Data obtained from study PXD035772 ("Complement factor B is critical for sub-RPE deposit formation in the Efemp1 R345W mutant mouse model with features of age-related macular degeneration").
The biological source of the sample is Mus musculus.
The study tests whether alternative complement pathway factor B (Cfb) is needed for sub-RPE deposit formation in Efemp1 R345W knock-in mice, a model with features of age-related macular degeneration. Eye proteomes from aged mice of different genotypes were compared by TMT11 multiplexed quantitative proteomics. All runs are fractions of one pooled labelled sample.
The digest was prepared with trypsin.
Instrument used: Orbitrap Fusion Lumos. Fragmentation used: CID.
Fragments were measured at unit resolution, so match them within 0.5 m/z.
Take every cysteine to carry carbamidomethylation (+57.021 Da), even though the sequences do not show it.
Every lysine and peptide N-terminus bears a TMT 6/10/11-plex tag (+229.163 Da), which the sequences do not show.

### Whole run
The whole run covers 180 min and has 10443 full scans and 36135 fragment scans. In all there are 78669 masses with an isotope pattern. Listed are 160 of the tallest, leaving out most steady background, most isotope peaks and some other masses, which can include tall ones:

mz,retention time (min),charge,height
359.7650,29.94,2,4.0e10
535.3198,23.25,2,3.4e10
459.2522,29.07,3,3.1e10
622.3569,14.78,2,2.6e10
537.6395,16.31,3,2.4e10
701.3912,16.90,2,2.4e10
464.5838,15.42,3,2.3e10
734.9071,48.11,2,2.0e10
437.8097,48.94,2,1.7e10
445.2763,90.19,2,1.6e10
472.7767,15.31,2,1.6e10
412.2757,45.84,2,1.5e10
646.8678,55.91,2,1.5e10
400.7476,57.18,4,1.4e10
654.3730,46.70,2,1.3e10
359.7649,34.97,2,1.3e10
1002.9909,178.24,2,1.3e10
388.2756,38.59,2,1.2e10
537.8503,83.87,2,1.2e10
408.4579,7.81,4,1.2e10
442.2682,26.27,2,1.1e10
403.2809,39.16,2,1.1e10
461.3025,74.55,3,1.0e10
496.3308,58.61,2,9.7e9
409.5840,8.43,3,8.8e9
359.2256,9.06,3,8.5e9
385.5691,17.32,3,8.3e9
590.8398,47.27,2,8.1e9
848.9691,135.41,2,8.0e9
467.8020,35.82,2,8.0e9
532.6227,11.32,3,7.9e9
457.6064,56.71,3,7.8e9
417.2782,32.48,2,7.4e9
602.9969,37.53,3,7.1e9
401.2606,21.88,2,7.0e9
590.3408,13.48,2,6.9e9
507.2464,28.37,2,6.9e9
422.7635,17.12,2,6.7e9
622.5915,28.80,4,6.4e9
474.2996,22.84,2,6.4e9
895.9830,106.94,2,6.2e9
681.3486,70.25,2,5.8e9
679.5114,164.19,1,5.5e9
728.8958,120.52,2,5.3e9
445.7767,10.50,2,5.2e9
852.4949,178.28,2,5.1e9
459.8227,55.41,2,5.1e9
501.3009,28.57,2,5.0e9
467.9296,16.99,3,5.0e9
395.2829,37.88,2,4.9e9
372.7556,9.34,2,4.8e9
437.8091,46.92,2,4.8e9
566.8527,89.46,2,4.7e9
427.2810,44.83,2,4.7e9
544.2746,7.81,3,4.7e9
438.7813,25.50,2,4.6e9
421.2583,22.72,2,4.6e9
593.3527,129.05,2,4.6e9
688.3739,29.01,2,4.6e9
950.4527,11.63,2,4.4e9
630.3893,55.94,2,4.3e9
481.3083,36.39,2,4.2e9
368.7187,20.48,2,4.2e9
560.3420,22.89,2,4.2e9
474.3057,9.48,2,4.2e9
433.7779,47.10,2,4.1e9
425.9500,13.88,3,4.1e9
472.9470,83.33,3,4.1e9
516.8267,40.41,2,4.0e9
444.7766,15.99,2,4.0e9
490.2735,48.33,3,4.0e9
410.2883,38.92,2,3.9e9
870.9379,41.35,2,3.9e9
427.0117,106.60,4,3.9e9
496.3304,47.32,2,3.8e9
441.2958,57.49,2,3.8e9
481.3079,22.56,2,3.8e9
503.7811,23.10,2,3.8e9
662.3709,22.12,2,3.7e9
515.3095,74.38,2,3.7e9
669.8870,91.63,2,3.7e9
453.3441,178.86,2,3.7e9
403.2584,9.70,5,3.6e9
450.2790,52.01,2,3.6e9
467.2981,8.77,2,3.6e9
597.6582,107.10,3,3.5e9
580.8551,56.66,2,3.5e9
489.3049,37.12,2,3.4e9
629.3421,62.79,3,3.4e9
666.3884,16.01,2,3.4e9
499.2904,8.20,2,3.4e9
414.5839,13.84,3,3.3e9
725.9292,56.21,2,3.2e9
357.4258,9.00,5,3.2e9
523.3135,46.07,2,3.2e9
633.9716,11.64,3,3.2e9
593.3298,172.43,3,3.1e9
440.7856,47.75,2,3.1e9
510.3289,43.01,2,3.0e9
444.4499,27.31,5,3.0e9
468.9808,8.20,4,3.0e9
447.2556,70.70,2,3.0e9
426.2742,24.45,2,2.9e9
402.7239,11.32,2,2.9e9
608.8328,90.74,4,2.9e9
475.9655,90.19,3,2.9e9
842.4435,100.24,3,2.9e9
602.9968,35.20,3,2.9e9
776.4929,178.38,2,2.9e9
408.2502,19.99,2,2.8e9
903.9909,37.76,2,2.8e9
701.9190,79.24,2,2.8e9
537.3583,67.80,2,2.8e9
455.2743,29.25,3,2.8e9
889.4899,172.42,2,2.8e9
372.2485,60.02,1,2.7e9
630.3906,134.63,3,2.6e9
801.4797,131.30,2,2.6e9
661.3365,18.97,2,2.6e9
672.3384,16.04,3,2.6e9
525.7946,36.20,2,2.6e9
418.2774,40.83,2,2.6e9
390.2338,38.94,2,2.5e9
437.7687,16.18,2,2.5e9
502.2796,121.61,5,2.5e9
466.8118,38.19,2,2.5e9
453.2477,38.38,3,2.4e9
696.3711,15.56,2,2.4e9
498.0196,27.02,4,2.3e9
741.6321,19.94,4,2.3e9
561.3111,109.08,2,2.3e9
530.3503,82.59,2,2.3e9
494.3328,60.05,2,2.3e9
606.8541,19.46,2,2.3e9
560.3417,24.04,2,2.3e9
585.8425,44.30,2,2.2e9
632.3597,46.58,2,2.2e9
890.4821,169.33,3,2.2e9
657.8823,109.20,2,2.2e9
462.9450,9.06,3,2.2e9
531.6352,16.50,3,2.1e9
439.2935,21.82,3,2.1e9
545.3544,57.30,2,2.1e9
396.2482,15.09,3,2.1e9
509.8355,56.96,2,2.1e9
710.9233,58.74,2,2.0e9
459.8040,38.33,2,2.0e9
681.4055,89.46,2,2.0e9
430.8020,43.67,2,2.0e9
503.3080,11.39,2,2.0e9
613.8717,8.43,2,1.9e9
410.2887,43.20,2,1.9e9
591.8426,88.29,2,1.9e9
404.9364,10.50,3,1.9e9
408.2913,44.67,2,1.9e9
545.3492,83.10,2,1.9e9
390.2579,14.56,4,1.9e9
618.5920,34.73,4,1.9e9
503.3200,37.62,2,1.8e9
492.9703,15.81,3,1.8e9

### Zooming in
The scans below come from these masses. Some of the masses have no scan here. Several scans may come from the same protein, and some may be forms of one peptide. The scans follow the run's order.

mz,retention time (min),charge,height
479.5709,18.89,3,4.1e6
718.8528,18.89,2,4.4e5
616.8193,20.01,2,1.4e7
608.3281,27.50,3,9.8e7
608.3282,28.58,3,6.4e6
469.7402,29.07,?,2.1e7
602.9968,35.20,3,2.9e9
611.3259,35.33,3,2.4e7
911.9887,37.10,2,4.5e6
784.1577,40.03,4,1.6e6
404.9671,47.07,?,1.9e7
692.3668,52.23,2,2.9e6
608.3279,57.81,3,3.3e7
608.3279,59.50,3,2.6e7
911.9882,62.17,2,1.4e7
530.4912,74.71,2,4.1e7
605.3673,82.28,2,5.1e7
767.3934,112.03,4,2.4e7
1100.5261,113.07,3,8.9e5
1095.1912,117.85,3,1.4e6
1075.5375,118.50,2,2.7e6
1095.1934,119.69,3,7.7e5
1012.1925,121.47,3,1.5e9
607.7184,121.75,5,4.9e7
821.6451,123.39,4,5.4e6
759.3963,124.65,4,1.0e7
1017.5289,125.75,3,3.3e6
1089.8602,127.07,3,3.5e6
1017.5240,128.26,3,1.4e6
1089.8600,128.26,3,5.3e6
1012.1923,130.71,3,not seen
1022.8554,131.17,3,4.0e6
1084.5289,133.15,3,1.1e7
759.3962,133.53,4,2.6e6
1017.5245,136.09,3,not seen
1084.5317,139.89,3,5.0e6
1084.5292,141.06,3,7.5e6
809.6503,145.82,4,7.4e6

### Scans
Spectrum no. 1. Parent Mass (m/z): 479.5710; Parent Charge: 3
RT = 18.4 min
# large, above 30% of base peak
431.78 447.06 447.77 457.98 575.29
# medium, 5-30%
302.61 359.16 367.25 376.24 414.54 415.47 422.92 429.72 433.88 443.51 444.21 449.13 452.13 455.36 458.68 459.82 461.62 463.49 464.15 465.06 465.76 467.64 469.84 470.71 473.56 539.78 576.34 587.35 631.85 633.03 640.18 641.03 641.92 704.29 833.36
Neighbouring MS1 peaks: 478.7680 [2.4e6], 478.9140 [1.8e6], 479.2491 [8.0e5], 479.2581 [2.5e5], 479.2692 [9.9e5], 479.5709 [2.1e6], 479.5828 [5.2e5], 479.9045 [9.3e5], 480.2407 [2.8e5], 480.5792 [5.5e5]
Peak labels: 302.61 y4++, 359.16 b1+, 367.25 y5++, 431.78 y6++, 539.78 y8++, 575.29 b3+, 576.34 b3+ isotope, 587.35 y4-NH3+, 631.85 b8++, 704.29 b4+, 833.36 b5+
ID: ETDEELCRR (near certain, 99%)

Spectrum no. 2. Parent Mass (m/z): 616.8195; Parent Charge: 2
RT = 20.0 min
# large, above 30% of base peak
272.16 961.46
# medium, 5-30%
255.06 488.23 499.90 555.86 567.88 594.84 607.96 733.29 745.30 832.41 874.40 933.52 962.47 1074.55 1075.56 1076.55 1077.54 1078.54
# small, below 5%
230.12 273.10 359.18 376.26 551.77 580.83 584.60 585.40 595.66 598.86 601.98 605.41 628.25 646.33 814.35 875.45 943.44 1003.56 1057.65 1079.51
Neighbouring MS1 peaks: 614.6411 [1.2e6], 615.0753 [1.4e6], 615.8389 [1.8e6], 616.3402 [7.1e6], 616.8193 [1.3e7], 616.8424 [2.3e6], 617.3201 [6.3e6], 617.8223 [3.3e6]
Peak labels: 255.06 y2-NH3+, 272.16 y2+, 359.18 b1+, 488.23 b2+, 607.96 prec-H2O++, 628.25 b4-H2O+, 646.33 b4+, 733.29 b5+, 745.30 y7+, 814.35 b6-H2O+, 832.41 b6+, 874.40 y8+, 875.45 y8+ isotope, 933.52 a7+, 943.44 b7-H2O+, 961.46 b7+, 962.47 b7+ isotope
ID: EEGTSVEPR (near certain, 99%)

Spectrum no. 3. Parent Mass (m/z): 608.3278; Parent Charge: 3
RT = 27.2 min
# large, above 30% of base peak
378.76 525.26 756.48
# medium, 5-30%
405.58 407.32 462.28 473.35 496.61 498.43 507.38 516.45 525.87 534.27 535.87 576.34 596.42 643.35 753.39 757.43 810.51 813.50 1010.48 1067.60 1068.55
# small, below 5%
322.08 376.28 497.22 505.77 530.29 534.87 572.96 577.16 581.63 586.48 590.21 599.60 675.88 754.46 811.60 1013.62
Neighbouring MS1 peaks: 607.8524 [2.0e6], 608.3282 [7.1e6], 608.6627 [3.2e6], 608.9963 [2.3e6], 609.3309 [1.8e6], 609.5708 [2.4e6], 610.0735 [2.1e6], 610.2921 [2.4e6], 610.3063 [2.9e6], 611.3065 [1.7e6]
Peak labels: 376.28 y1+, 378.76 y5++, 407.32 y6++, 462.28 b8++, 473.35 y2+, 498.43 y8-H2O++, 505.77 b9++, 507.38 y8++, 525.26 b10-H2O++, 530.29 y3+, 534.27 b10++, 535.87 y9++, 643.35 y4+, 675.88 b13++, 753.39 b6+, 754.46 b6+ isotope, 756.48 y5+, 757.43 y5+ isotope, 810.51 b7+, 811.60 b7+ isotope, 813.50 y6+, 1010.48 b9+, 1013.62 y8+, 1067.60 b10+, 1068.55 b10+ isotope
ID: GPSGPQGP[Oxidation]SGP[Oxidation]P[Oxidation]GPK (likely, 75%); else anything else (long shot, 25%)

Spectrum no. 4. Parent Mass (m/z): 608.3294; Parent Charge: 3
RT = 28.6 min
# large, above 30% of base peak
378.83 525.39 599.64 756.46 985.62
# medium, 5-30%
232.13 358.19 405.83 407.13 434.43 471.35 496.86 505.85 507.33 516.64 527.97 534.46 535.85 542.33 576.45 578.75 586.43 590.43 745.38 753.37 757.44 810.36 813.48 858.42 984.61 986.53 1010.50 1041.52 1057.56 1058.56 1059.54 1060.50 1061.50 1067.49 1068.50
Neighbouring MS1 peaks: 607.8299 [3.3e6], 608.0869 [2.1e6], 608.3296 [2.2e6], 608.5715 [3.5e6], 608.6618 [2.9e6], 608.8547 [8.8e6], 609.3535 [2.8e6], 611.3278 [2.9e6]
Peak labels: 358.19 y1-H2O+, 378.83 y5++, 405.83 b7++, 407.13 y6++, 471.35 b3+, 496.86 b9-H2O++, 505.85 b9++, 507.33 y8++, 525.39 b10-H2O++, 534.46 b10++, 535.85 y9++, 599.64 y10++, 753.37 b6+, 756.46 y5+, 757.44 y5+ isotope, 810.36 b7+, 813.48 y6+, 1010.50 b9+, 1067.49 b10+, 1068.50 b10+ isotope
ID: GPSGPQGP[Oxidation]SGP[Oxidation]P[Oxidation]GPK (toss-up, 45%); else GPSGPQGP[Oxidation]SGPP[Oxidation]GP[Oxidation]K (long shot, 25%); else anything else (long shot, 30%)
The doubt is over which residue is modified.

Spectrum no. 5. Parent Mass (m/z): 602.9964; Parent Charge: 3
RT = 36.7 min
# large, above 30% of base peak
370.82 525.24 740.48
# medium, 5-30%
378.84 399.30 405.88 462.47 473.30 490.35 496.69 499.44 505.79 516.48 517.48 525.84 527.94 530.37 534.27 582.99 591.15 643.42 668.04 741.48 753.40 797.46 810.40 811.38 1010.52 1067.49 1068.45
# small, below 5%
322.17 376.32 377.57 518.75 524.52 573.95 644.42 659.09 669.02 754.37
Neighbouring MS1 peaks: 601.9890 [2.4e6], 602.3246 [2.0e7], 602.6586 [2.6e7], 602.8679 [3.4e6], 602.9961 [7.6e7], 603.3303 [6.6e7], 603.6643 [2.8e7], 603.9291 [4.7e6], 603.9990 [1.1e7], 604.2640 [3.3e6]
Peak labels: 322.17 y4++, 370.82 y5++, 376.32 y1+, 399.30 y6++, 405.88 b7++, 462.47 b8++, 473.30 y2+, 490.35 y8-H2O++, 496.69 b9-H2O++, 499.44 y8++, 505.79 b9++, 518.75 y9-H2O++, 525.24 b10-H2O++, 527.94 y9++, 530.37 y3+, 534.27 b10++, 573.95 b11-H2O++, 582.99 b11++ or y10-H2O++, 643.42 y4+, 644.42 y4+ isotope, 668.04 b13++, 740.48 y5+, 741.48 y5+ isotope, 753.40 b6+, 754.37 b6+ isotope, 797.46 y6+, 810.40 b7+, 811.38 b7+ isotope, 1010.52 b9+, 1067.49 b10+, 1068.45 b10+ isotope
ID: GPSGPQGP[Oxidation]SGPP[Oxidation]GPK (likely, 75%); else anything else (long shot, 25%)

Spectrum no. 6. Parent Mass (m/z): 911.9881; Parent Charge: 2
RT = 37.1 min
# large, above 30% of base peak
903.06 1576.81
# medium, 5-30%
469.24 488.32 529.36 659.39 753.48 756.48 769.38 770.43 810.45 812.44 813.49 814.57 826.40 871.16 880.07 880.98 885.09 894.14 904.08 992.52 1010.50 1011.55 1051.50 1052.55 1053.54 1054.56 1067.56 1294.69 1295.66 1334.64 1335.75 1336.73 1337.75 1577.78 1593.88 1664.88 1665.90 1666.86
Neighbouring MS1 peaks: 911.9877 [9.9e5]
Peak labels: 469.24 b3-H2O+, 529.36 y3-NH3+, 659.39 y4+, 756.48 y5+, 769.38 b6+, 813.49 y6+, 814.57 y6+ isotope, 826.40 b7+, 903.06 prec-H2O++, 992.52 b9-H2O+, 1010.50 b9+, 1054.56 y9+, 1067.56 b10+, 1334.64 b13+, 1336.73 y12+, 1337.75 y12+ isotope
ID: GP[Oxidation]SGPQGPSGPP[Oxidation]GP[Oxidation]K (long shot, 25%); else GPSGP[Oxidation]QGPSGPP[Oxidation]GP[Oxidation]K (long shot, 25%); else GPSGPQGP[Oxidation]SGPP[Oxidation]GP[Oxidation]K (long shot, 15%); else anything else (long shot, 35%)
The doubt is over which residue is modified.

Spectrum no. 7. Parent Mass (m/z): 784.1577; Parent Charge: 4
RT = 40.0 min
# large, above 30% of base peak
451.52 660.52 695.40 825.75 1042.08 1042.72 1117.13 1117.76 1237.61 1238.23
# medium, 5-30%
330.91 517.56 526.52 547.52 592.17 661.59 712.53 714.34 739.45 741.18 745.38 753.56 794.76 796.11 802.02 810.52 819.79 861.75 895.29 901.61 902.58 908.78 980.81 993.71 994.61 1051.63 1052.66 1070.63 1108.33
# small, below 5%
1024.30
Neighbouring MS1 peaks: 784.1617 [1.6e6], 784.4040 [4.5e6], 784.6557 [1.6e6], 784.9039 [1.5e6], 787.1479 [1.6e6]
Peak labels: 330.91 y4++, 451.52 y7++, 526.52 b10++, 547.52 y3+, 660.52 y4+, 661.59 y4+ isotope, 695.40 y17+++, 714.34 y18+++, 753.56 b6+, 794.76 y21+++, 810.52 b7+, 895.29 b15++, 901.61 y7+, 902.58 y7+ isotope, 908.78 y14++, 980.81 b17++, 993.71 y16++, 1024.30 b18++, 1042.08 y17++, 1051.63 b10+, 1108.33 b20-H2O++, 1117.13 b20++, 1237.61 b23++
ID: GPSGPQGPSGPP[Oxidation]GP[Oxidation]KGNSGEP[Oxidation]GAP[Oxidation]GNK (toss-up, 55%); else GPSGPQGPSGP[Oxidation]P[Oxidation]GPKGNSGEP[Oxidation]GAP[Oxidation]GNK (long shot, 15%); else anything else (long shot, 30%)
The doubt is over which residue is modified.

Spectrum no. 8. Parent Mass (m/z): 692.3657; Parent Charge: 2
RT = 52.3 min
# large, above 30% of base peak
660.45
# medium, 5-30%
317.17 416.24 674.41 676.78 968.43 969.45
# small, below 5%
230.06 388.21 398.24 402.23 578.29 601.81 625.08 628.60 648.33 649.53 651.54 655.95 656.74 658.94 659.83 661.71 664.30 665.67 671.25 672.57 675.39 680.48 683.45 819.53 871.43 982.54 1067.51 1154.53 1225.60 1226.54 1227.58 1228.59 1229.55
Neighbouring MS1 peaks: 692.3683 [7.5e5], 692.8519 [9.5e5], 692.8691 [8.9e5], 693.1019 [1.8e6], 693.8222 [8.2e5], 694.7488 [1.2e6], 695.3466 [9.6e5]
Peak labels: 317.17 b1+, 388.21 a2+, 416.24 y4+ or b2+, 871.43 b7+, 968.43 y10+ or b8+, 1067.51 y11+
ID: SVP[Oxidation]GPMGPSGPR (toss-up, 45%); else anything else (toss-up, 55%)

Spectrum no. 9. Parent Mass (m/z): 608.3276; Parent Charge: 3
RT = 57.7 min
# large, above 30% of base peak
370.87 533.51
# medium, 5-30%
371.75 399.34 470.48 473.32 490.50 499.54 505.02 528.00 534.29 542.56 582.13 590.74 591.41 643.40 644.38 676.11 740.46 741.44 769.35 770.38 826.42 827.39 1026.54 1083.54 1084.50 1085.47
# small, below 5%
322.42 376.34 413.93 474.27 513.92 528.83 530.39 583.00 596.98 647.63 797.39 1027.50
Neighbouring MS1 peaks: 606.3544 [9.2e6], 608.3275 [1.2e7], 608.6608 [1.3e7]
Peak labels: 322.42 y4++, 370.87 y5++, 376.34 y1+, 399.34 y6++, 413.93 b7++, 470.48 b8++, 473.32 y2+, 474.27 y2+ isotope, 499.54 y8++, 505.02 b9-H2O++, 513.92 b9++, 528.00 y9++, 530.39 y3+, 533.51 b10-H2O++, 542.56 b10++, 590.74 b11++, 643.40 y4+, 644.38 y4+ isotope, 676.11 b13++, 740.46 y5+, 769.35 b6+, 770.38 b6+ isotope, 797.39 y6+, 826.42 b7+, 827.39 b7+ isotope, 1026.54 b9+, 1027.50 b9+ isotope, 1083.54 b10+
ID: GPSGP[Oxidation]QGP[Oxidation]SGPP[Oxidation]GPK (toss-up, 40%); else GP[Oxidation]SGPQGP[Oxidation]SGPP[Oxidation]GPK (long shot, 30%); else anything else (long shot, 30%)
The doubt is over which residue is modified.

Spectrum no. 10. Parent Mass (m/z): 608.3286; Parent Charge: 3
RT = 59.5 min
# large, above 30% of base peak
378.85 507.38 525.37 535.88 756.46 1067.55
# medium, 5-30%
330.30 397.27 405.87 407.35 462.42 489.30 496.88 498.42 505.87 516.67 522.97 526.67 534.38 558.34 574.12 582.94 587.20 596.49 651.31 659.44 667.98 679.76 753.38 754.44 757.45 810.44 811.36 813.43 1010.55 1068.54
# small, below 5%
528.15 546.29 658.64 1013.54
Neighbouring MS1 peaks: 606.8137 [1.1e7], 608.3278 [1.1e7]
Peak labels: 330.30 y4++, 378.85 y5++, 405.87 b7++, 407.35 y6++, 462.42 b8++, 489.30 y2+, 496.88 b9-H2O++, 498.42 y8-H2O++, 505.87 b9++, 507.38 y8++, 525.37 b10-H2O++, 534.38 b10++, 535.88 y9++, 546.29 y3+, 582.94 b11++, 659.44 y4+, 667.98 b13++ or y12-H2O++, 753.38 b6+, 754.44 b6+ isotope, 756.46 y5+, 757.45 y5+ isotope, 810.44 b7+, 811.36 b7+ isotope, 813.43 y6+, 1010.55 b9+, 1013.54 y8+, 1067.55 b10+, 1068.54 b10+ isotope
ID: GPSGPQGP[Oxidation]SGPP[Oxidation]GP[Oxidation]K (likely, 75%); else anything else (long shot, 25%)

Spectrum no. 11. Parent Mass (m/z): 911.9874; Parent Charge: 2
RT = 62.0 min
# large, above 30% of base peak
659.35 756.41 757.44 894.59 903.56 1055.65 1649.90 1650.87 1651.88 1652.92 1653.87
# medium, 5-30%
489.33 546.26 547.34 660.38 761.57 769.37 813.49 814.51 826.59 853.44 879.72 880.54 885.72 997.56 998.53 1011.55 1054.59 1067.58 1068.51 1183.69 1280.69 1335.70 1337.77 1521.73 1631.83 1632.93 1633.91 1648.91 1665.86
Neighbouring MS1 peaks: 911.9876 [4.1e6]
Peak labels: 489.33 y2+, 546.26 y3+, 659.35 y4+, 660.38 y4+ isotope, 756.41 y5+, 769.37 b6+, 813.49 y6+, 997.56 y8+, 1054.59 y9+, 1067.58 b10+, 1335.70 y12-NH3+
ID: GPSGP[Oxidation]QGPSGPP[Oxidation]GP[Oxidation]K (long shot, 35%); else GP[Oxidation]SGPQGPSGPP[Oxidation]GP[Oxidation]K (long shot, 35%); else anything else (long shot, 30%)
The doubt is over which residue is modified.

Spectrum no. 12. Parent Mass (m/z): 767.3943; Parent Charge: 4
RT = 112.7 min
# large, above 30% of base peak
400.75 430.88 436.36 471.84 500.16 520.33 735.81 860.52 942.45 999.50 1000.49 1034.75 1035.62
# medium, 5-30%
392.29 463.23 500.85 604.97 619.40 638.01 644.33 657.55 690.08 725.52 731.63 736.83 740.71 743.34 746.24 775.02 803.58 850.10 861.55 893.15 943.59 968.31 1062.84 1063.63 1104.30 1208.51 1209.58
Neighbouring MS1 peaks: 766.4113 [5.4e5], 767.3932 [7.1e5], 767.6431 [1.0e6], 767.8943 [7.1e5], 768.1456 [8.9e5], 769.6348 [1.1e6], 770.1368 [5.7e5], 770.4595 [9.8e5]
Peak labels: no ion series assigned
ID: no reliable match

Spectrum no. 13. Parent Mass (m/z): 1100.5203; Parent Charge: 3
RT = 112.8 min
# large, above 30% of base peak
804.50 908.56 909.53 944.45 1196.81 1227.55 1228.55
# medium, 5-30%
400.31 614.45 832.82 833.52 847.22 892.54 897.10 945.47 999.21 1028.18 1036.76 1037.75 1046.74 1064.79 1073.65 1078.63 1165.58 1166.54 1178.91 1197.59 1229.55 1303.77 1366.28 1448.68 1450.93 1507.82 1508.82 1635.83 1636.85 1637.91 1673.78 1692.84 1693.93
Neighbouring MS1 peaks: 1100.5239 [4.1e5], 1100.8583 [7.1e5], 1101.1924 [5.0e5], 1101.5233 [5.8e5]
Peak labels: 400.31 b2+, 614.45 y13++, 804.50 y17++, 832.82 y18++, 847.22 b16++, 897.10 y19++, 908.56 b8+, 909.53 b8+ isotope, 944.45 y10+, 945.47 y10+ isotope, 999.21 y21++, 1028.18 b20-H2O++, 1073.65 y11+, 1078.63 b10+, 1178.91 b23++, 1196.81 y25++, 1227.55 y13+, 1228.55 y13+ isotope, 1303.77 b12+, 1450.93 y31++, 1507.82 b14+, 1508.82 b14+ isotope, 1635.83 b15+, 1636.85 b15+ isotope, 1692.84 b16+, 1693.93 b16+ isotope
ID: GLP[Oxidation]GPP[Oxidation]GAP[Oxidation]GPQGFQGPPGEPGEP[Oxidation]GGSGPM[Oxidation]GPR (long shot, 15%); else GLP[Oxidation]GPP[Oxidation]GAP[Oxidation]GPQGFQGPPGEPGEP[Oxidation]GGSGP[Oxidation]MGPR (long shot, 5%); else GLP[Oxidation]GPP[Oxidation]GAP[Oxidation]GPQGFQGPPGEPGEP[Oxidation]GGSGPMGP[Oxidation]R (long shot, 5%); else anything else (likely, 75%)
The doubt is over which residue is modified.

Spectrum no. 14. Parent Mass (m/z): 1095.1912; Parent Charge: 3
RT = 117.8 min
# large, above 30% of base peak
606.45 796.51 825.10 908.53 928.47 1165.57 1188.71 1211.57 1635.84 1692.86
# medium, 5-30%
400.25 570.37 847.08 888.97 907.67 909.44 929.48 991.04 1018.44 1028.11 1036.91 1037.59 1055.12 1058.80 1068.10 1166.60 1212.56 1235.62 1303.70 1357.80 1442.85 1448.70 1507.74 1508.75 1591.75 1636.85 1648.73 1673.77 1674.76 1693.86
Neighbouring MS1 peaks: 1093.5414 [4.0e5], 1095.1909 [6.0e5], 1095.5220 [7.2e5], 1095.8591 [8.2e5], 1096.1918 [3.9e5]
Peak labels: 400.25 b2+, 570.37 b4+, 606.45 y13++, 796.51 y17++, 825.10 y18++, 847.08 b16++, 888.97 y19++, 908.53 b8+, 909.44 b8+ isotope, 928.47 y10+, 929.48 y10+ isotope, 991.04 y21++, 1028.11 b20-H2O++, 1036.91 b20++, 1055.12 y22++, 1188.71 y25++, 1211.57 y13+, 1212.56 y13+ isotope, 1303.70 b12+, 1357.80 y29++, 1442.85 y31++, 1507.74 b14+, 1508.75 b14+ isotope, 1591.75 y17+, 1635.84 b15+, 1636.85 b15+ isotope, 1648.73 y18+, 1692.86 b16+, 1693.86 b16+ isotope
ID: GLP[Oxidation]GPP[Oxidation]GAP[Oxidation]GPQGFQGPPGEPGEP[Oxidation]GGSGPMGPR (long shot, 30%); else anything else (likely, 70%)

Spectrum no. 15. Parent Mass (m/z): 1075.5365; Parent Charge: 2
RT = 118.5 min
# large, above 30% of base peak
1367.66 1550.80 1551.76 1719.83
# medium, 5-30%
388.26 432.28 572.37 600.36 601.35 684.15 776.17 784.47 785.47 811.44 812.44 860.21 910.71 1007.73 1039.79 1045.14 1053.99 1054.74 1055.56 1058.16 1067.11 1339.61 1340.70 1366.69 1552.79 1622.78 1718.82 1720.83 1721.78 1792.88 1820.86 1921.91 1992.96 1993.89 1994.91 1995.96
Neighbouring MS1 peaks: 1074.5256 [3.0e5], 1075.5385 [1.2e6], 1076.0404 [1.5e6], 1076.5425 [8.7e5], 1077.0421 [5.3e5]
Peak labels: 432.28 b2+, 572.37 a4+, 600.36 b4+, 601.35 b4+ isotope, 684.15 y13++, 776.17 y15++, 784.47 b6+, 785.47 b6+ isotope, 811.44 y7+, 812.44 y7+ isotope, 860.21 y17++, 1007.73 b9-H2O+, 1339.61 b12+, 1366.69 y13+, 1550.80 y15+, 1718.82 y17+
ID: TTPAPSPGSANESFFAPSR (very likely, 90%)

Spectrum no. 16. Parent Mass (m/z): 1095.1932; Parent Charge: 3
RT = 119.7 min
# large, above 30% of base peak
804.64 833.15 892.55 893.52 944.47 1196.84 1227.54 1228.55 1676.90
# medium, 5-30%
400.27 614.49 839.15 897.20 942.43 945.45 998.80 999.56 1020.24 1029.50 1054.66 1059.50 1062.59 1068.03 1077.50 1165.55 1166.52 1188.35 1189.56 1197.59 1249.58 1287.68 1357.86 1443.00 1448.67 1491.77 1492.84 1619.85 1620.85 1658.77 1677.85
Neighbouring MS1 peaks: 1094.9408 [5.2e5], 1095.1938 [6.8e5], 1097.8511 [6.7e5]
Peak labels: 400.27 b2+, 614.49 y13++, 804.64 y17++, 833.15 y18++, 839.15 b16++, 892.55 b8+, 893.52 b8+ isotope, 897.20 y19++, 944.47 y10+, 945.45 y10+ isotope, 998.80 y21++, 1020.24 b20-H2O++, 1029.50 b20++, 1062.59 b10+, 1077.50 b21++, 1196.84 y25++, 1227.54 y13+, 1228.55 y13+ isotope, 1287.68 b12+, 1357.86 y29++, 1443.00 y31++, 1491.77 b14+, 1492.84 b14+ isotope, 1619.85 b15+, 1620.85 b15+ isotope, 1676.90 b16+, 1677.85 b16+ isotope
ID: GLP[Oxidation]GPPGAP[Oxidation]GPQGFQGPPGEPGEP[Oxidation]GGSGPM[Oxidation]GPR (long shot, 10%); else GLPGPP[Oxidation]GAP[Oxidation]GPQGFQGPPGEPGEP[Oxidation]GGSGPM[Oxidation]GPR (long shot, 10%); else GLP[Oxidation]GPPGAP[Oxidation]GPQGFQGPPGEPGEP[Oxidation]GGSGP[Oxidation]MGPR (long shot, 5%); else GLP[Oxidation]GPPGAP[Oxidation]GPQGFQGPPGEPGEP[Oxidation]GGSGPMGP[Oxidation]R (long shot, 5%); else anything else (likely, 70%)
The doubt is over which residue is modified.

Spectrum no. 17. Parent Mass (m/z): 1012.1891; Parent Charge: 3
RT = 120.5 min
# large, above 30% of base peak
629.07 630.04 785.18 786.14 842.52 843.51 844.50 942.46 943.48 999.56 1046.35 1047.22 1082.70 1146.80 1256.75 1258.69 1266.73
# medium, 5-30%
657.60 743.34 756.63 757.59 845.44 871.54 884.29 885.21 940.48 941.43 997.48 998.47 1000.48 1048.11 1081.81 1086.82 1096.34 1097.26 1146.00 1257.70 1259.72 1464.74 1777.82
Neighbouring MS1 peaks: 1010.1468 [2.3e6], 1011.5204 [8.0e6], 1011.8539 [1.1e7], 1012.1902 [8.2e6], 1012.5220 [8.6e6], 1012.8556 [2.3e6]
Peak labels: 630.04 y11++, 743.34 b6+, 757.59 y14++, 786.14 y15++, 844.50 y7+, 845.44 y7+ isotope, 871.54 b8+, 885.21 y17++, 942.46 b9+, 943.48 b9+ isotope, 999.56 b10+, 1000.48 b10+ isotope, 1047.22 y21++, 1082.70 y22++, 1096.34 b23++ or b11+, 1146.80 y24++, 1258.69 y11+, 1259.72 y11+ isotope, 1464.74 b15+
ID: GNDGAVGAAGPP[Oxidation]GPTGPTGPP[Oxidation]GFP[Oxidation]GAVGAK (long shot, 30%); else GNDGAVGAAGPP[Oxidation]GPTGPTGP[Oxidation]PGFP[Oxidation]GAVGAK (long shot, 5%); else anything else (likely, 65%)
The doubt is over which residue is modified.

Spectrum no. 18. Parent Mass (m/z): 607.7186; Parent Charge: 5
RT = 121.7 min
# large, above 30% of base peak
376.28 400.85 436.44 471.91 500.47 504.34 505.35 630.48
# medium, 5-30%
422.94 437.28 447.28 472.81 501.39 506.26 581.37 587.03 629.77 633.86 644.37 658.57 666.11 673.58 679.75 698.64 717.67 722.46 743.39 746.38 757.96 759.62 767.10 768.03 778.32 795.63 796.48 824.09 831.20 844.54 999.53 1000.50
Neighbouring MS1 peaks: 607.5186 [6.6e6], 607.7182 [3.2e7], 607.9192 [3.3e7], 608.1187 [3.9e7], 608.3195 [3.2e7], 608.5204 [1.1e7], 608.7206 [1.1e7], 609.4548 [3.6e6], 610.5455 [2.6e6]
Peak labels: 376.28 y1+, 400.85 b7++, 422.94 y7++, 436.44 b8++, 447.28 y2+, 471.91 b9++, 500.47 b10++, 504.34 y3+, 505.35 y3+ isotope, 581.37 y10++, 644.37 b5+, 658.57 y12++, 743.39 b6+, 844.54 y7+, 999.53 b10+, 1000.50 b10+ isotope
ID: GNDGAVGAAGPP[Oxidation]GPTGPTGPP[Oxidation]GFP[Oxidation]GAVGAK (long shot, 35%); else anything else (likely, 65%)

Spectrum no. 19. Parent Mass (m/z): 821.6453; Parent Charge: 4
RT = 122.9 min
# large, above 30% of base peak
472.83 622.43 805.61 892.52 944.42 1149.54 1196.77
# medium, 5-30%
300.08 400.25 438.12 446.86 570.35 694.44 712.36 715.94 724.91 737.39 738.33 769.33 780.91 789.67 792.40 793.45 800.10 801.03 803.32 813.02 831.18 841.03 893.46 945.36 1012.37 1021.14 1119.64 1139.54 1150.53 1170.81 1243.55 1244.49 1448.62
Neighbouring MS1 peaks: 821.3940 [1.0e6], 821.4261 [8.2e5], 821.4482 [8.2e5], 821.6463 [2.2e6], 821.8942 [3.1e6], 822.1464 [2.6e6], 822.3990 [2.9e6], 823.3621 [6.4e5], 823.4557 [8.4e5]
Peak labels: 400.25 b2+, 446.86 b8++, 472.83 y10++, 570.35 b4+, 622.43 y13++, 803.32 y17-H2O++ or b7-H2O+, 831.18 b16++, 841.03 y18++, 892.52 b8+, 893.46 b8+ isotope, 944.42 y10+, 945.36 y10+ isotope, 1021.14 b20++, 1119.64 y23++, 1170.81 b23++, 1196.77 y25++, 1243.55 y13+, 1244.49 y13+ isotope
ID: GLP[Oxidation]GPPGAPGPQGFQGPPGEP[Oxidation]GEP[Oxidation]GGSGPM[Oxidation]GPR (long shot, 25%); else GLP[Oxidation]GPPGAPGPQGFQGPPGEP[Oxidation]GEP[Oxidation]GGSGP[Oxidation]MGPR (long shot, 5%); else GLP[Oxidation]GPPGAPGPQGFQGPPGEP[Oxidation]GEP[Oxidation]GGSGPMGP[Oxidation]R (long shot, 5%); else anything else (likely, 65%)
The doubt is over which residue is modified.

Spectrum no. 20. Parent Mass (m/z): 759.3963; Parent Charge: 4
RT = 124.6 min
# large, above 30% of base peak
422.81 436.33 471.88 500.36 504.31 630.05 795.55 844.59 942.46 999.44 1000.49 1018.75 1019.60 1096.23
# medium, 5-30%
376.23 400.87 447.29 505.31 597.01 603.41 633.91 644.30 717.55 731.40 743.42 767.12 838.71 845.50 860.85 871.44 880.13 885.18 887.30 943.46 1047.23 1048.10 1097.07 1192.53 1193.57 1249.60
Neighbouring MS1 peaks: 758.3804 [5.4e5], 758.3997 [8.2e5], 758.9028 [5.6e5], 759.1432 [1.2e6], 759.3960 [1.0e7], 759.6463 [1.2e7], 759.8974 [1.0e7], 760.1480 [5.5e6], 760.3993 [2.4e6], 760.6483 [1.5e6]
Peak labels: 376.23 y1+, 400.87 b7++, 422.81 y7++, 436.33 b8++, 447.29 y2+, 471.88 b9++, 500.36 b10++, 504.31 y3+, 505.31 y3+ isotope, 603.41 y4+, 630.05 y11++, 633.91 b13++, 644.30 b5+, 731.40 y6+, 743.42 b6+, 844.59 y7+, 845.50 y7+ isotope, 860.85 b18++, 871.44 b8+, 880.13 b19-H2O++, 885.18 y17++, 942.46 b9+, 943.46 b9+ isotope, 999.44 b10+, 1000.49 b10+ isotope, 1018.75 y20++, 1047.23 y21++, 1096.23 b23++, 1192.53 b12-NH3+, 1193.57 b12-NH3+ isotope, 1249.60 b13-NH3+
ID: GNDGAVGAAGPP[Oxidation]GPTGPTGPP[Oxidation]GFP[Oxidation]GAVGAK (toss-up, 50%); else GNDGAVGAAGP[Oxidation]PGPTGPTGPP[Oxidation]GFP[Oxidation]GAVGAK (long shot, 15%); else anything else (long shot, 35%)
The doubt is over which residue is modified.

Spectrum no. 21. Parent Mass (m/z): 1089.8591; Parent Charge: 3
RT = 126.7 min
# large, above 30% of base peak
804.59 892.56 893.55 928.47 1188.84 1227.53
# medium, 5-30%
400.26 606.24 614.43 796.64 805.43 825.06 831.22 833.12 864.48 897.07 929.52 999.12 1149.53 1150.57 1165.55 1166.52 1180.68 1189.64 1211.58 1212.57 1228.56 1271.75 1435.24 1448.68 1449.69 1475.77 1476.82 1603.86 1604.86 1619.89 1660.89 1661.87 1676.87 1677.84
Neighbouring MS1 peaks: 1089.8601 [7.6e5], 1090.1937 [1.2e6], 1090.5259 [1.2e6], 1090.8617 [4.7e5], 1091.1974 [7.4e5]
Peak labels: 400.26 b2+, 614.43 y6+ or y13++, 804.59 y17++, 831.22 b16++, 833.12 y18++, 864.48 a8+, 892.56 b8+, 893.55 b8+ isotope, 897.07 y19++, 928.47 y10+, 929.52 y10+ isotope, 999.12 y21++, 1188.84 y25++, 1227.53 y13+, 1228.56 y13+ isotope, 1271.75 b12+, 1475.77 b14+, 1476.82 b14+ isotope, 1603.86 b15+, 1604.86 b15+ isotope, 1660.89 b16+, 1661.87 b16+ isotope
ID: GLP[Oxidation]GPPGAPGPQGFQGPPGEP[Oxidation]GEP[Oxidation]GGSGPMGPR (long shot, 25%); else anything else (likely, 75%)

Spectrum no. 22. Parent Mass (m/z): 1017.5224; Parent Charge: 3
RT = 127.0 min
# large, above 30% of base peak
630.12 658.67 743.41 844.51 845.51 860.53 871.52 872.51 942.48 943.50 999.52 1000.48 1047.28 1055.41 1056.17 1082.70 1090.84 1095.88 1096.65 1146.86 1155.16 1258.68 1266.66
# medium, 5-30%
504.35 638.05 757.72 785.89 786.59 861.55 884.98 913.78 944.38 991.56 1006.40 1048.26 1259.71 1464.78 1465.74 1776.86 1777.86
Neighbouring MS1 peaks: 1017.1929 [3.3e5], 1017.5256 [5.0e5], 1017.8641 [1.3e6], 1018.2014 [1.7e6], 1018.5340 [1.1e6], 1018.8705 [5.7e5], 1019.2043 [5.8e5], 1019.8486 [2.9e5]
Peak labels: 504.35 y3+, 630.12 y11++, 658.67 y12++, 743.41 b6+, 757.72 y14++, 785.89 y15++, 844.51 y7+, 845.51 y7+ isotope, 871.52 b8+, 884.98 y17++, 913.78 y18++, 942.48 b9+, 943.50 b9+ isotope, 991.56 y8+, 999.52 b10+, 1000.48 b10+ isotope, 1055.41 y21++, 1090.84 y22++, 1258.68 y11+, 1259.71 y11+ isotope
ID: GNDGAVGAAGP[Oxidation]P[Oxidation]GPTGPTGPP[Oxidation]GFP[Oxidation]GAVGAK (long shot, 25%); else GNDGAVGAAGPP[Oxidation]GP[Oxidation]TGPTGPP[Oxidation]GFP[Oxidation]GAVGAK (long shot, 5%); else anything else (likely, 70%)
The doubt is over which residue is modified.

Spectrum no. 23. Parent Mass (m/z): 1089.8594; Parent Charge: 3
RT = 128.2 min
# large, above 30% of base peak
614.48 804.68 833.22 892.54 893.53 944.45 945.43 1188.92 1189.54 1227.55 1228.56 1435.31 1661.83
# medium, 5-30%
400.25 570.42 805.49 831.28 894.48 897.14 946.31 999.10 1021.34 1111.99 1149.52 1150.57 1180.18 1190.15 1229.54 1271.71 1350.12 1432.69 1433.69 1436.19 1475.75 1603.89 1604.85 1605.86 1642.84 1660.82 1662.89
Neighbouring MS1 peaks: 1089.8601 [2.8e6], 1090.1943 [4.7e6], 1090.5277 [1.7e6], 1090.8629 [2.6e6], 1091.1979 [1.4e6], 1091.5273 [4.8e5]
Peak labels: 400.25 b2+, 570.42 b4+, 614.48 y13++, 804.68 y17++, 831.28 y9+ or b16++, 833.22 y18++, 892.54 b8+, 893.53 b8+ isotope, 897.14 y19++, 944.45 y10+, 945.43 y10+ isotope, 999.10 y21++, 1021.34 b20++, 1111.99 y23++, 1188.92 y25++, 1227.55 y13+, 1228.56 y13+ isotope, 1271.71 b12+, 1350.12 y29++, 1475.75 b14+, 1603.89 b15+, 1642.84 b16-H2O+, 1660.82 b16+
ID: GLP[Oxidation]GPPGAPGPQGFQGPPGEPGEP[Oxidation]GGSGPM[Oxidation]GPR (long shot, 15%); else GLP[Oxidation]GPPGAPGPQGFQGPPGEPGEP[Oxidation]GGSGP[Oxidation]MGPR (long shot, 5%); else GLP[Oxidation]GPPGAPGPQGFQGPPGEPGEP[Oxidation]GGSGPMGP[Oxidation]R (long shot, 5%); else anything else (likely, 75%)
The doubt is over which residue is modified.

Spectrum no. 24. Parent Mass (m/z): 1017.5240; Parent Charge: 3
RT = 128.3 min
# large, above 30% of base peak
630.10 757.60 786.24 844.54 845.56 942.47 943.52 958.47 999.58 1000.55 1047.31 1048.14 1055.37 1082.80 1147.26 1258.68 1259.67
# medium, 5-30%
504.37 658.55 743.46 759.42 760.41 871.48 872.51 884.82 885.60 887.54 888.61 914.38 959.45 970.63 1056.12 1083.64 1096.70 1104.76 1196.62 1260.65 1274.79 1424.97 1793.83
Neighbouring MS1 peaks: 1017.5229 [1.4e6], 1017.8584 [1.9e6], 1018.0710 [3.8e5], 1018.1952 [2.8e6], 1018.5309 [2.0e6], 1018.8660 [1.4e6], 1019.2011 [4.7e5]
Peak labels: 504.37 y3+, 630.10 y11++, 658.55 y12++, 743.46 b6+, 757.60 y14++, 786.24 y15++, 844.54 y7+, 845.56 y7+ isotope, 871.48 b8+, 884.82 y17++, 942.47 b9+, 999.58 b10+, 1055.37 y21++, 1258.68 y11+, 1259.67 y11+ isotope
ID: GNDGAVGAAGP[Oxidation]P[Oxidation]GPTGPTGPP[Oxidation]GFP[Oxidation]GAVGAK (long shot, 25%); else GNDGAVGAAGPP[Oxidation]GP[Oxidation]TGPTGPP[Oxidation]GFP[Oxidation]GAVGAK (long shot, 10%); else anything else (likely, 65%)
The doubt is over which residue is modified.

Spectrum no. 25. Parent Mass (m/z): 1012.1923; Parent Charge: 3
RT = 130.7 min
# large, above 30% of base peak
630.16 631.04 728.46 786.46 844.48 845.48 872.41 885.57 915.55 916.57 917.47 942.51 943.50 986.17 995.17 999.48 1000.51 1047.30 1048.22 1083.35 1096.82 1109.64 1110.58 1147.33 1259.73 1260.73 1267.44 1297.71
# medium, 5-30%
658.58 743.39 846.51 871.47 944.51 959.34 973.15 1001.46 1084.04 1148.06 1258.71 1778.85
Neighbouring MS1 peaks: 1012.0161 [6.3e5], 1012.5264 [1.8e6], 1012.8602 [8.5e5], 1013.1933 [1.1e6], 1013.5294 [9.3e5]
Peak labels: 658.58 y12++, 743.39 b6+, 844.48 y7+, 871.47 b8+, 942.51 b9+, 999.48 b10+, 1047.30 y21++, 1258.71 y11+, 1297.71 y12-H2O+
ID: GNDGAVGAAGPP[Oxidation]GPTGPTGPP[Oxidation]GFP[Oxidation]GAVGAK (long shot, 30%); else anything else (likely, 70%)

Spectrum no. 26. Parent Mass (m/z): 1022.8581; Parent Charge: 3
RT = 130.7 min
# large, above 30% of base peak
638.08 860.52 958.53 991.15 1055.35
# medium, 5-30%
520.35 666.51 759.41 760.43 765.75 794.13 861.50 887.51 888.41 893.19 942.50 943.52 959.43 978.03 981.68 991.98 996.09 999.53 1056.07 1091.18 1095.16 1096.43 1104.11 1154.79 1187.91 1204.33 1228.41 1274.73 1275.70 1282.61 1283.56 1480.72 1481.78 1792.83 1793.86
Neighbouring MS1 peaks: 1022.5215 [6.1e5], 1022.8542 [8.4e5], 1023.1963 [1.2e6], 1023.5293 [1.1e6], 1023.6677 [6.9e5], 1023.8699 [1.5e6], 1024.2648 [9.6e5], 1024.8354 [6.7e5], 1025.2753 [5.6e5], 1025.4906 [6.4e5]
Peak labels: no ion series assigned
ID: no peptide assigned

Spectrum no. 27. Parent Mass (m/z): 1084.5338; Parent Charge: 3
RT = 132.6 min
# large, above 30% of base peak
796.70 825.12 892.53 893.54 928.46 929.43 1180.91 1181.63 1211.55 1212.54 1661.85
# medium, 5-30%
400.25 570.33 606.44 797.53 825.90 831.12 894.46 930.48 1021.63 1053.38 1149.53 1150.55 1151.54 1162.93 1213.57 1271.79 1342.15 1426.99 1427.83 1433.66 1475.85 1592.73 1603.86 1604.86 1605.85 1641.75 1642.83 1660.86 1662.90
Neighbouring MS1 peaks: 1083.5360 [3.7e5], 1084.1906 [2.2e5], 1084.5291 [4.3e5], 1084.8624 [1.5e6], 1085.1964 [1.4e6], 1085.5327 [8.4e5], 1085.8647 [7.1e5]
Peak labels: 400.25 b2+, 570.33 b4+, 606.44 y13++, 796.70 y17++, 825.12 y18++, 831.12 b16++, 892.53 b8+, 893.54 b8+ isotope, 928.46 y10+, 929.43 y10+ isotope, 1162.93 b23++, 1180.91 y25++, 1211.55 y13+, 1271.79 b12+, 1426.99 y31++, 1475.85 b14+, 1603.86 b15+, 1642.83 b16-H2O+, 1660.86 b16+
ID: GLP[Oxidation]GPPGAPGPQGFQGPPGEPGEP[Oxidation]GGSGPMGPR (long shot, 25%); else GLPGPP[Oxidation]GAPGPQGFQGPPGEPGEP[Oxidation]GGSGPMGPR (long shot, 5%); else anything else (likely, 70%)
The doubt is over which residue is modified.

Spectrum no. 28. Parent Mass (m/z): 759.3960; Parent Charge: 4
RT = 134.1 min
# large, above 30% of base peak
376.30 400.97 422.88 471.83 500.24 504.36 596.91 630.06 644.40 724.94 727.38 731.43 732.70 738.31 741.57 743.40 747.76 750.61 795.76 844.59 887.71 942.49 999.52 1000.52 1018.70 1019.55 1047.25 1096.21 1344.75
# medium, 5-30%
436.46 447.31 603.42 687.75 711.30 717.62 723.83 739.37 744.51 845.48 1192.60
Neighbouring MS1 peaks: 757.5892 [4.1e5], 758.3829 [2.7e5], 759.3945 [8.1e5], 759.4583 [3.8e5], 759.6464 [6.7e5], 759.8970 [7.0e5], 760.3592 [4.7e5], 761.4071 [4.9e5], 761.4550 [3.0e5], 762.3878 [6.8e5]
Peak labels: 376.30 y1+, 422.88 y7++, 436.46 b8++, 447.31 y2+, 504.36 y3+, 603.42 y4+, 630.06 y11++, 644.40 b5+, 723.83 b15-H2O++, 731.43 y6+, 732.70 b15++, 743.40 b6+, 844.59 y7+, 845.48 y7+ isotope, 942.49 b9+, 999.52 b10+, 1000.52 b10+ isotope, 1018.70 y20++, 1047.25 y21++, 1096.21 b23++, 1192.60 b12-NH3+
ID: GNDGAVGAAGPP[Oxidation]GPTGPTGPP[Oxidation]GFP[Oxidation]GAVGAK (long shot, 25%); else anything else (likely, 75%)

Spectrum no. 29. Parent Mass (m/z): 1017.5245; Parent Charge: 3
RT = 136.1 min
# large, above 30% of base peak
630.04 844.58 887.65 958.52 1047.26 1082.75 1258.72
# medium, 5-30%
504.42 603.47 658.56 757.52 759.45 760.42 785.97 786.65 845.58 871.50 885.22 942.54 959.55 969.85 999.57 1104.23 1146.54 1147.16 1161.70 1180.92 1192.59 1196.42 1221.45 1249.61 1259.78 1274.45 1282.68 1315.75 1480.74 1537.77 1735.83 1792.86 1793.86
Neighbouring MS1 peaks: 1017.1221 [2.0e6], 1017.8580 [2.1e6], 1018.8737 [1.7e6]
Peak labels: no ion series assigned
ID: not identified

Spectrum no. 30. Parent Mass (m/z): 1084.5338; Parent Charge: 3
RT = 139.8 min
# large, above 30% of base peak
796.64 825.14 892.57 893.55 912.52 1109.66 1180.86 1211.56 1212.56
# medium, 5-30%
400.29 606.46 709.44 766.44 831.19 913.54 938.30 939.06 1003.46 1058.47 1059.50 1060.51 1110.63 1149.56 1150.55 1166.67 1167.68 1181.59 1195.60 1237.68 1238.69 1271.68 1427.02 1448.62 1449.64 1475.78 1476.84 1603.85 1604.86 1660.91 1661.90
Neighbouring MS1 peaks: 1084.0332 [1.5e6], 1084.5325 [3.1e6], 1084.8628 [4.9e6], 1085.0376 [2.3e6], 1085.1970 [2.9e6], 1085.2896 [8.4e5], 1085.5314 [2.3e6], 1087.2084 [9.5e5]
Peak labels: 400.29 b2+, 606.46 y13++, 796.64 y17++, 825.14 y18++, 831.19 b16++, 892.57 b8+, 893.55 b8+ isotope, 912.52 y10+, 913.54 y10+ isotope, 1180.86 y25++, 1211.56 y13+, 1212.56 y13+ isotope, 1271.68 b12+, 1427.02 y31++, 1475.78 b14+, 1476.84 b14+ isotope, 1603.85 b15+, 1604.86 b15+ isotope, 1660.91 b16+, 1661.90 b16+ isotope
ID: GLP[Oxidation]GPPGAPGPQGFQGPPGEP[Oxidation]GEPGGSGPMGPR (long shot, 15%); else GLPGPP[Oxidation]GAPGPQGFQGPPGEP[Oxidation]GEPGGSGPMGPR (long shot, 15%); else anything else (likely, 70%)
The doubt is over which residue is modified.

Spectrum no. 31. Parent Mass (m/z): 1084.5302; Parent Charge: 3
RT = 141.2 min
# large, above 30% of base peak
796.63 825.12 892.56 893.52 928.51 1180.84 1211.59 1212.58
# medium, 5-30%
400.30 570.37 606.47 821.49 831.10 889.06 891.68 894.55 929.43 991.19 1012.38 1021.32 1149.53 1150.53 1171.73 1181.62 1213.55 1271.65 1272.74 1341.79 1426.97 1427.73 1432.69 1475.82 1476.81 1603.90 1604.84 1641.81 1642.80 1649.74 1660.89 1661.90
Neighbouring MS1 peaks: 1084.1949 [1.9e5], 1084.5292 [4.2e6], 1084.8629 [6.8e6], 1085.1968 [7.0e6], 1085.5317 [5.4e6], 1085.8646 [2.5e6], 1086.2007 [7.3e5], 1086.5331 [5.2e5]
Peak labels: 400.30 b2+, 570.37 b4+, 606.47 y13++, 796.63 y17++, 821.49 b7+, 825.12 y18++, 831.10 b16++, 889.06 y19++, 892.56 b8+, 893.52 b8+ isotope, 928.51 y10+, 929.43 y10+ isotope, 991.19 y21++, 1021.32 b20++, 1171.73 y25-H2O++, 1180.84 y25++, 1211.59 y13+, 1212.58 y13+ isotope, 1271.65 b12+, 1272.74 b12+ isotope, 1341.79 y29++, 1426.97 y31++, 1475.82 b14+, 1476.81 b14+ isotope, 1603.90 b15+, 1604.84 b15+ isotope, 1642.80 b16-H2O+, 1660.89 b16+, 1661.90 b16+ isotope
ID: GLP[Oxidation]GPPGAPGPQGFQGPPGEPGEP[Oxidation]GGSGPMGPR (long shot, 25%); else GLPGPP[Oxidation]GAPGPQGFQGPPGEPGEP[Oxidation]GGSGPMGPR (long shot, 5%); else anything else (likely, 70%)
The doubt is over which residue is modified.

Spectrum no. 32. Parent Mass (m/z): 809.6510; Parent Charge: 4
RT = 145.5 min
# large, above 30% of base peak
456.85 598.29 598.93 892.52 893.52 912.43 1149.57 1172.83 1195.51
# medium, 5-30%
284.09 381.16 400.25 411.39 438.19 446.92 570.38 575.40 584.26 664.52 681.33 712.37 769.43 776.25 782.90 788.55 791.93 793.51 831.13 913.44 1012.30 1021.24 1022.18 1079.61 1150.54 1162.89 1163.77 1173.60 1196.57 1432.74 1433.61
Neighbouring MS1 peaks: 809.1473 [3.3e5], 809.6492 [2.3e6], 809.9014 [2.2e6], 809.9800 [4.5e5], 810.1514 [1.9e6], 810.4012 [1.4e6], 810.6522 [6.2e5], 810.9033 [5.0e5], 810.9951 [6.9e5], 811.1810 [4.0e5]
Peak labels: 400.25 b2+, 411.39 b7++, 446.92 b8++, 456.85 y10++, 570.38 b4+, 598.29 y13++, 788.55 y17++, 793.51 a7+, 831.13 b16++, 892.52 b8+, 893.52 b8+ isotope, 912.43 y10+, 913.44 y10+ isotope, 1012.30 b20-H2O++, 1021.24 b20++, 1162.89 b23++, 1172.83 y25++, 1195.51 y13+, 1196.57 y13+ isotope
ID: GLP[Oxidation]GPPGAPGPQGFQGPPGEPGEPGGSGPMGPR (long shot, 35%); else anything else (likely, 65%)

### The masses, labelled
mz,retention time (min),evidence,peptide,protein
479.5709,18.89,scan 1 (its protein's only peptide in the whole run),ETDEELCRR,Nherf2 (rests on one peptide)
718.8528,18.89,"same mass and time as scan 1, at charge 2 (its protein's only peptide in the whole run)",ETDEELCRR,Nherf2 (rests on one peptide)
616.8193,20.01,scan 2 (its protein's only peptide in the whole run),EEGTSVEPR,Dpy19l4 (rests on one peptide)
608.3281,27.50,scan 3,GPSGPQGP[Oxidation]SGP[Oxidation]P[Oxidation]GPK (uncertain),"Col1a1, if the peptide is right"
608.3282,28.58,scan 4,GPSGPQGP[Oxidation]SGP[Oxidation]P[Oxidation]GPK (only a guess),"Col1a1, if the peptide is right"
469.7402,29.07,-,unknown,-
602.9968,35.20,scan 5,GPSGPQGP[Oxidation]SGPP[Oxidation]GPK (uncertain),"Col1a1, if the peptide is right"
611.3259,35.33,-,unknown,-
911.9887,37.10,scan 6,GP[Oxidation]SGPQGPSGPP[Oxidation]GP[Oxidation]K (only a guess),"Col1a1, if the peptide is right"
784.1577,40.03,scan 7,GPSGPQGPSGPP[Oxidation]GP[Oxidation]KGNSGEP[Oxidation]GAP[Oxidation]GNK (uncertain),"Col1a1, if the peptide is right"
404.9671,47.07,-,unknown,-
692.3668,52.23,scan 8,SVP[Oxidation]GPMGPSGPR (only a guess),"Col1a1, if the peptide is right"
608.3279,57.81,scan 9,GPSGP[Oxidation]QGP[Oxidation]SGPP[Oxidation]GPK (only a guess),"Col1a1, if the peptide is right"
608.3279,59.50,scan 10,GPSGPQGP[Oxidation]SGPP[Oxidation]GP[Oxidation]K (uncertain),"Col1a1, if the peptide is right"
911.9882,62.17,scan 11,GPSGP[Oxidation]QGPSGPP[Oxidation]GP[Oxidation]K (only a guess),"Col1a1, if the peptide is right"
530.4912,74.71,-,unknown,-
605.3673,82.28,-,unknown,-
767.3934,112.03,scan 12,unknown,-
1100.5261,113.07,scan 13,GLP[Oxidation]GPP[Oxidation]GAP[Oxidation]GPQGFQGPPGEPGEP[Oxidation]GGSGPM[Oxidation]GPR (only a guess),"Col1a1, if the peptide is right"
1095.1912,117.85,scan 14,GLP[Oxidation]GPP[Oxidation]GAP[Oxidation]GPQGFQGPPGEPGEP[Oxidation]GGSGPMGPR (only a guess),"Col1a1, if the peptide is right"
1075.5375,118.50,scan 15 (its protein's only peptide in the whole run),TTPAPSPGSANESFFAPSR,Mid1ip1 (rests on one peptide)
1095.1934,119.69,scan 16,GLP[Oxidation]GPPGAP[Oxidation]GPQGFQGPPGEPGEP[Oxidation]GGSGPM[Oxidation]GPR (only a guess),"Col1a1, if the peptide is right"
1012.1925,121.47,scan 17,GNDGAVGAAGPP[Oxidation]GPTGPTGPP[Oxidation]GFP[Oxidation]GAVGAK (only a guess),"Col1a1, if the peptide is right"
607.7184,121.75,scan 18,GNDGAVGAAGPP[Oxidation]GPTGPTGPP[Oxidation]GFP[Oxidation]GAVGAK (only a guess),"Col1a1, if the peptide is right"
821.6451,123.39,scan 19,GLP[Oxidation]GPPGAPGPQGFQGPPGEP[Oxidation]GEP[Oxidation]GGSGPM[Oxidation]GPR (only a guess),"Col1a1, if the peptide is right"
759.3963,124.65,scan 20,GNDGAVGAAGPP[Oxidation]GPTGPTGPP[Oxidation]GFP[Oxidation]GAVGAK (uncertain),"Col1a1, if the peptide is right"
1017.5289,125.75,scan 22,GNDGAVGAAGP[Oxidation]P[Oxidation]GPTGPTGPP[Oxidation]GFP[Oxidation]GAVGAK (only a guess),"Col1a1, if the peptide is right"
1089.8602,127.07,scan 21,GLP[Oxidation]GPPGAPGPQGFQGPPGEP[Oxidation]GEP[Oxidation]GGSGPMGPR (only a guess),"Col1a1, if the peptide is right"
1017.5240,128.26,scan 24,GNDGAVGAAGP[Oxidation]P[Oxidation]GPTGPTGPP[Oxidation]GFP[Oxidation]GAVGAK (only a guess),"Col1a1, if the peptide is right"
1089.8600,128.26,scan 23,GLP[Oxidation]GPPGAPGPQGFQGPPGEPGEP[Oxidation]GGSGPM[Oxidation]GPR (only a guess),"Col1a1, if the peptide is right"
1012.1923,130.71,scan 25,GNDGAVGAAGPP[Oxidation]GPTGPTGPP[Oxidation]GFP[Oxidation]GAVGAK (only a guess),"Col1a1, if the peptide is right"
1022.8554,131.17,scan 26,unknown,-
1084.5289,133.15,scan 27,GLP[Oxidation]GPPGAPGPQGFQGPPGEPGEP[Oxidation]GGSGPMGPR (only a guess),"Col1a1, if the peptide is right"
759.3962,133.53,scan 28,GNDGAVGAAGPP[Oxidation]GPTGPTGPP[Oxidation]GFP[Oxidation]GAVGAK (only a guess),"Col1a1, if the peptide is right"
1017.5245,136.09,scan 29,unknown,-
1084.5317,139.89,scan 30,GLP[Oxidation]GPPGAPGPQGFQGPPGEP[Oxidation]GEPGGSGPMGPR (only a guess),"Col1a1, if the peptide is right"
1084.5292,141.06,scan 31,GLP[Oxidation]GPPGAPGPQGFQGPPGEPGEP[Oxidation]GGSGPMGPR (only a guess),"Col1a1, if the peptide is right"
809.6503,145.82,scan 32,GLP[Oxidation]GPPGAPGPQGFQGPPGEPGEPGGSGPMGPR (only a guess),"Col1a1, if the peptide is right"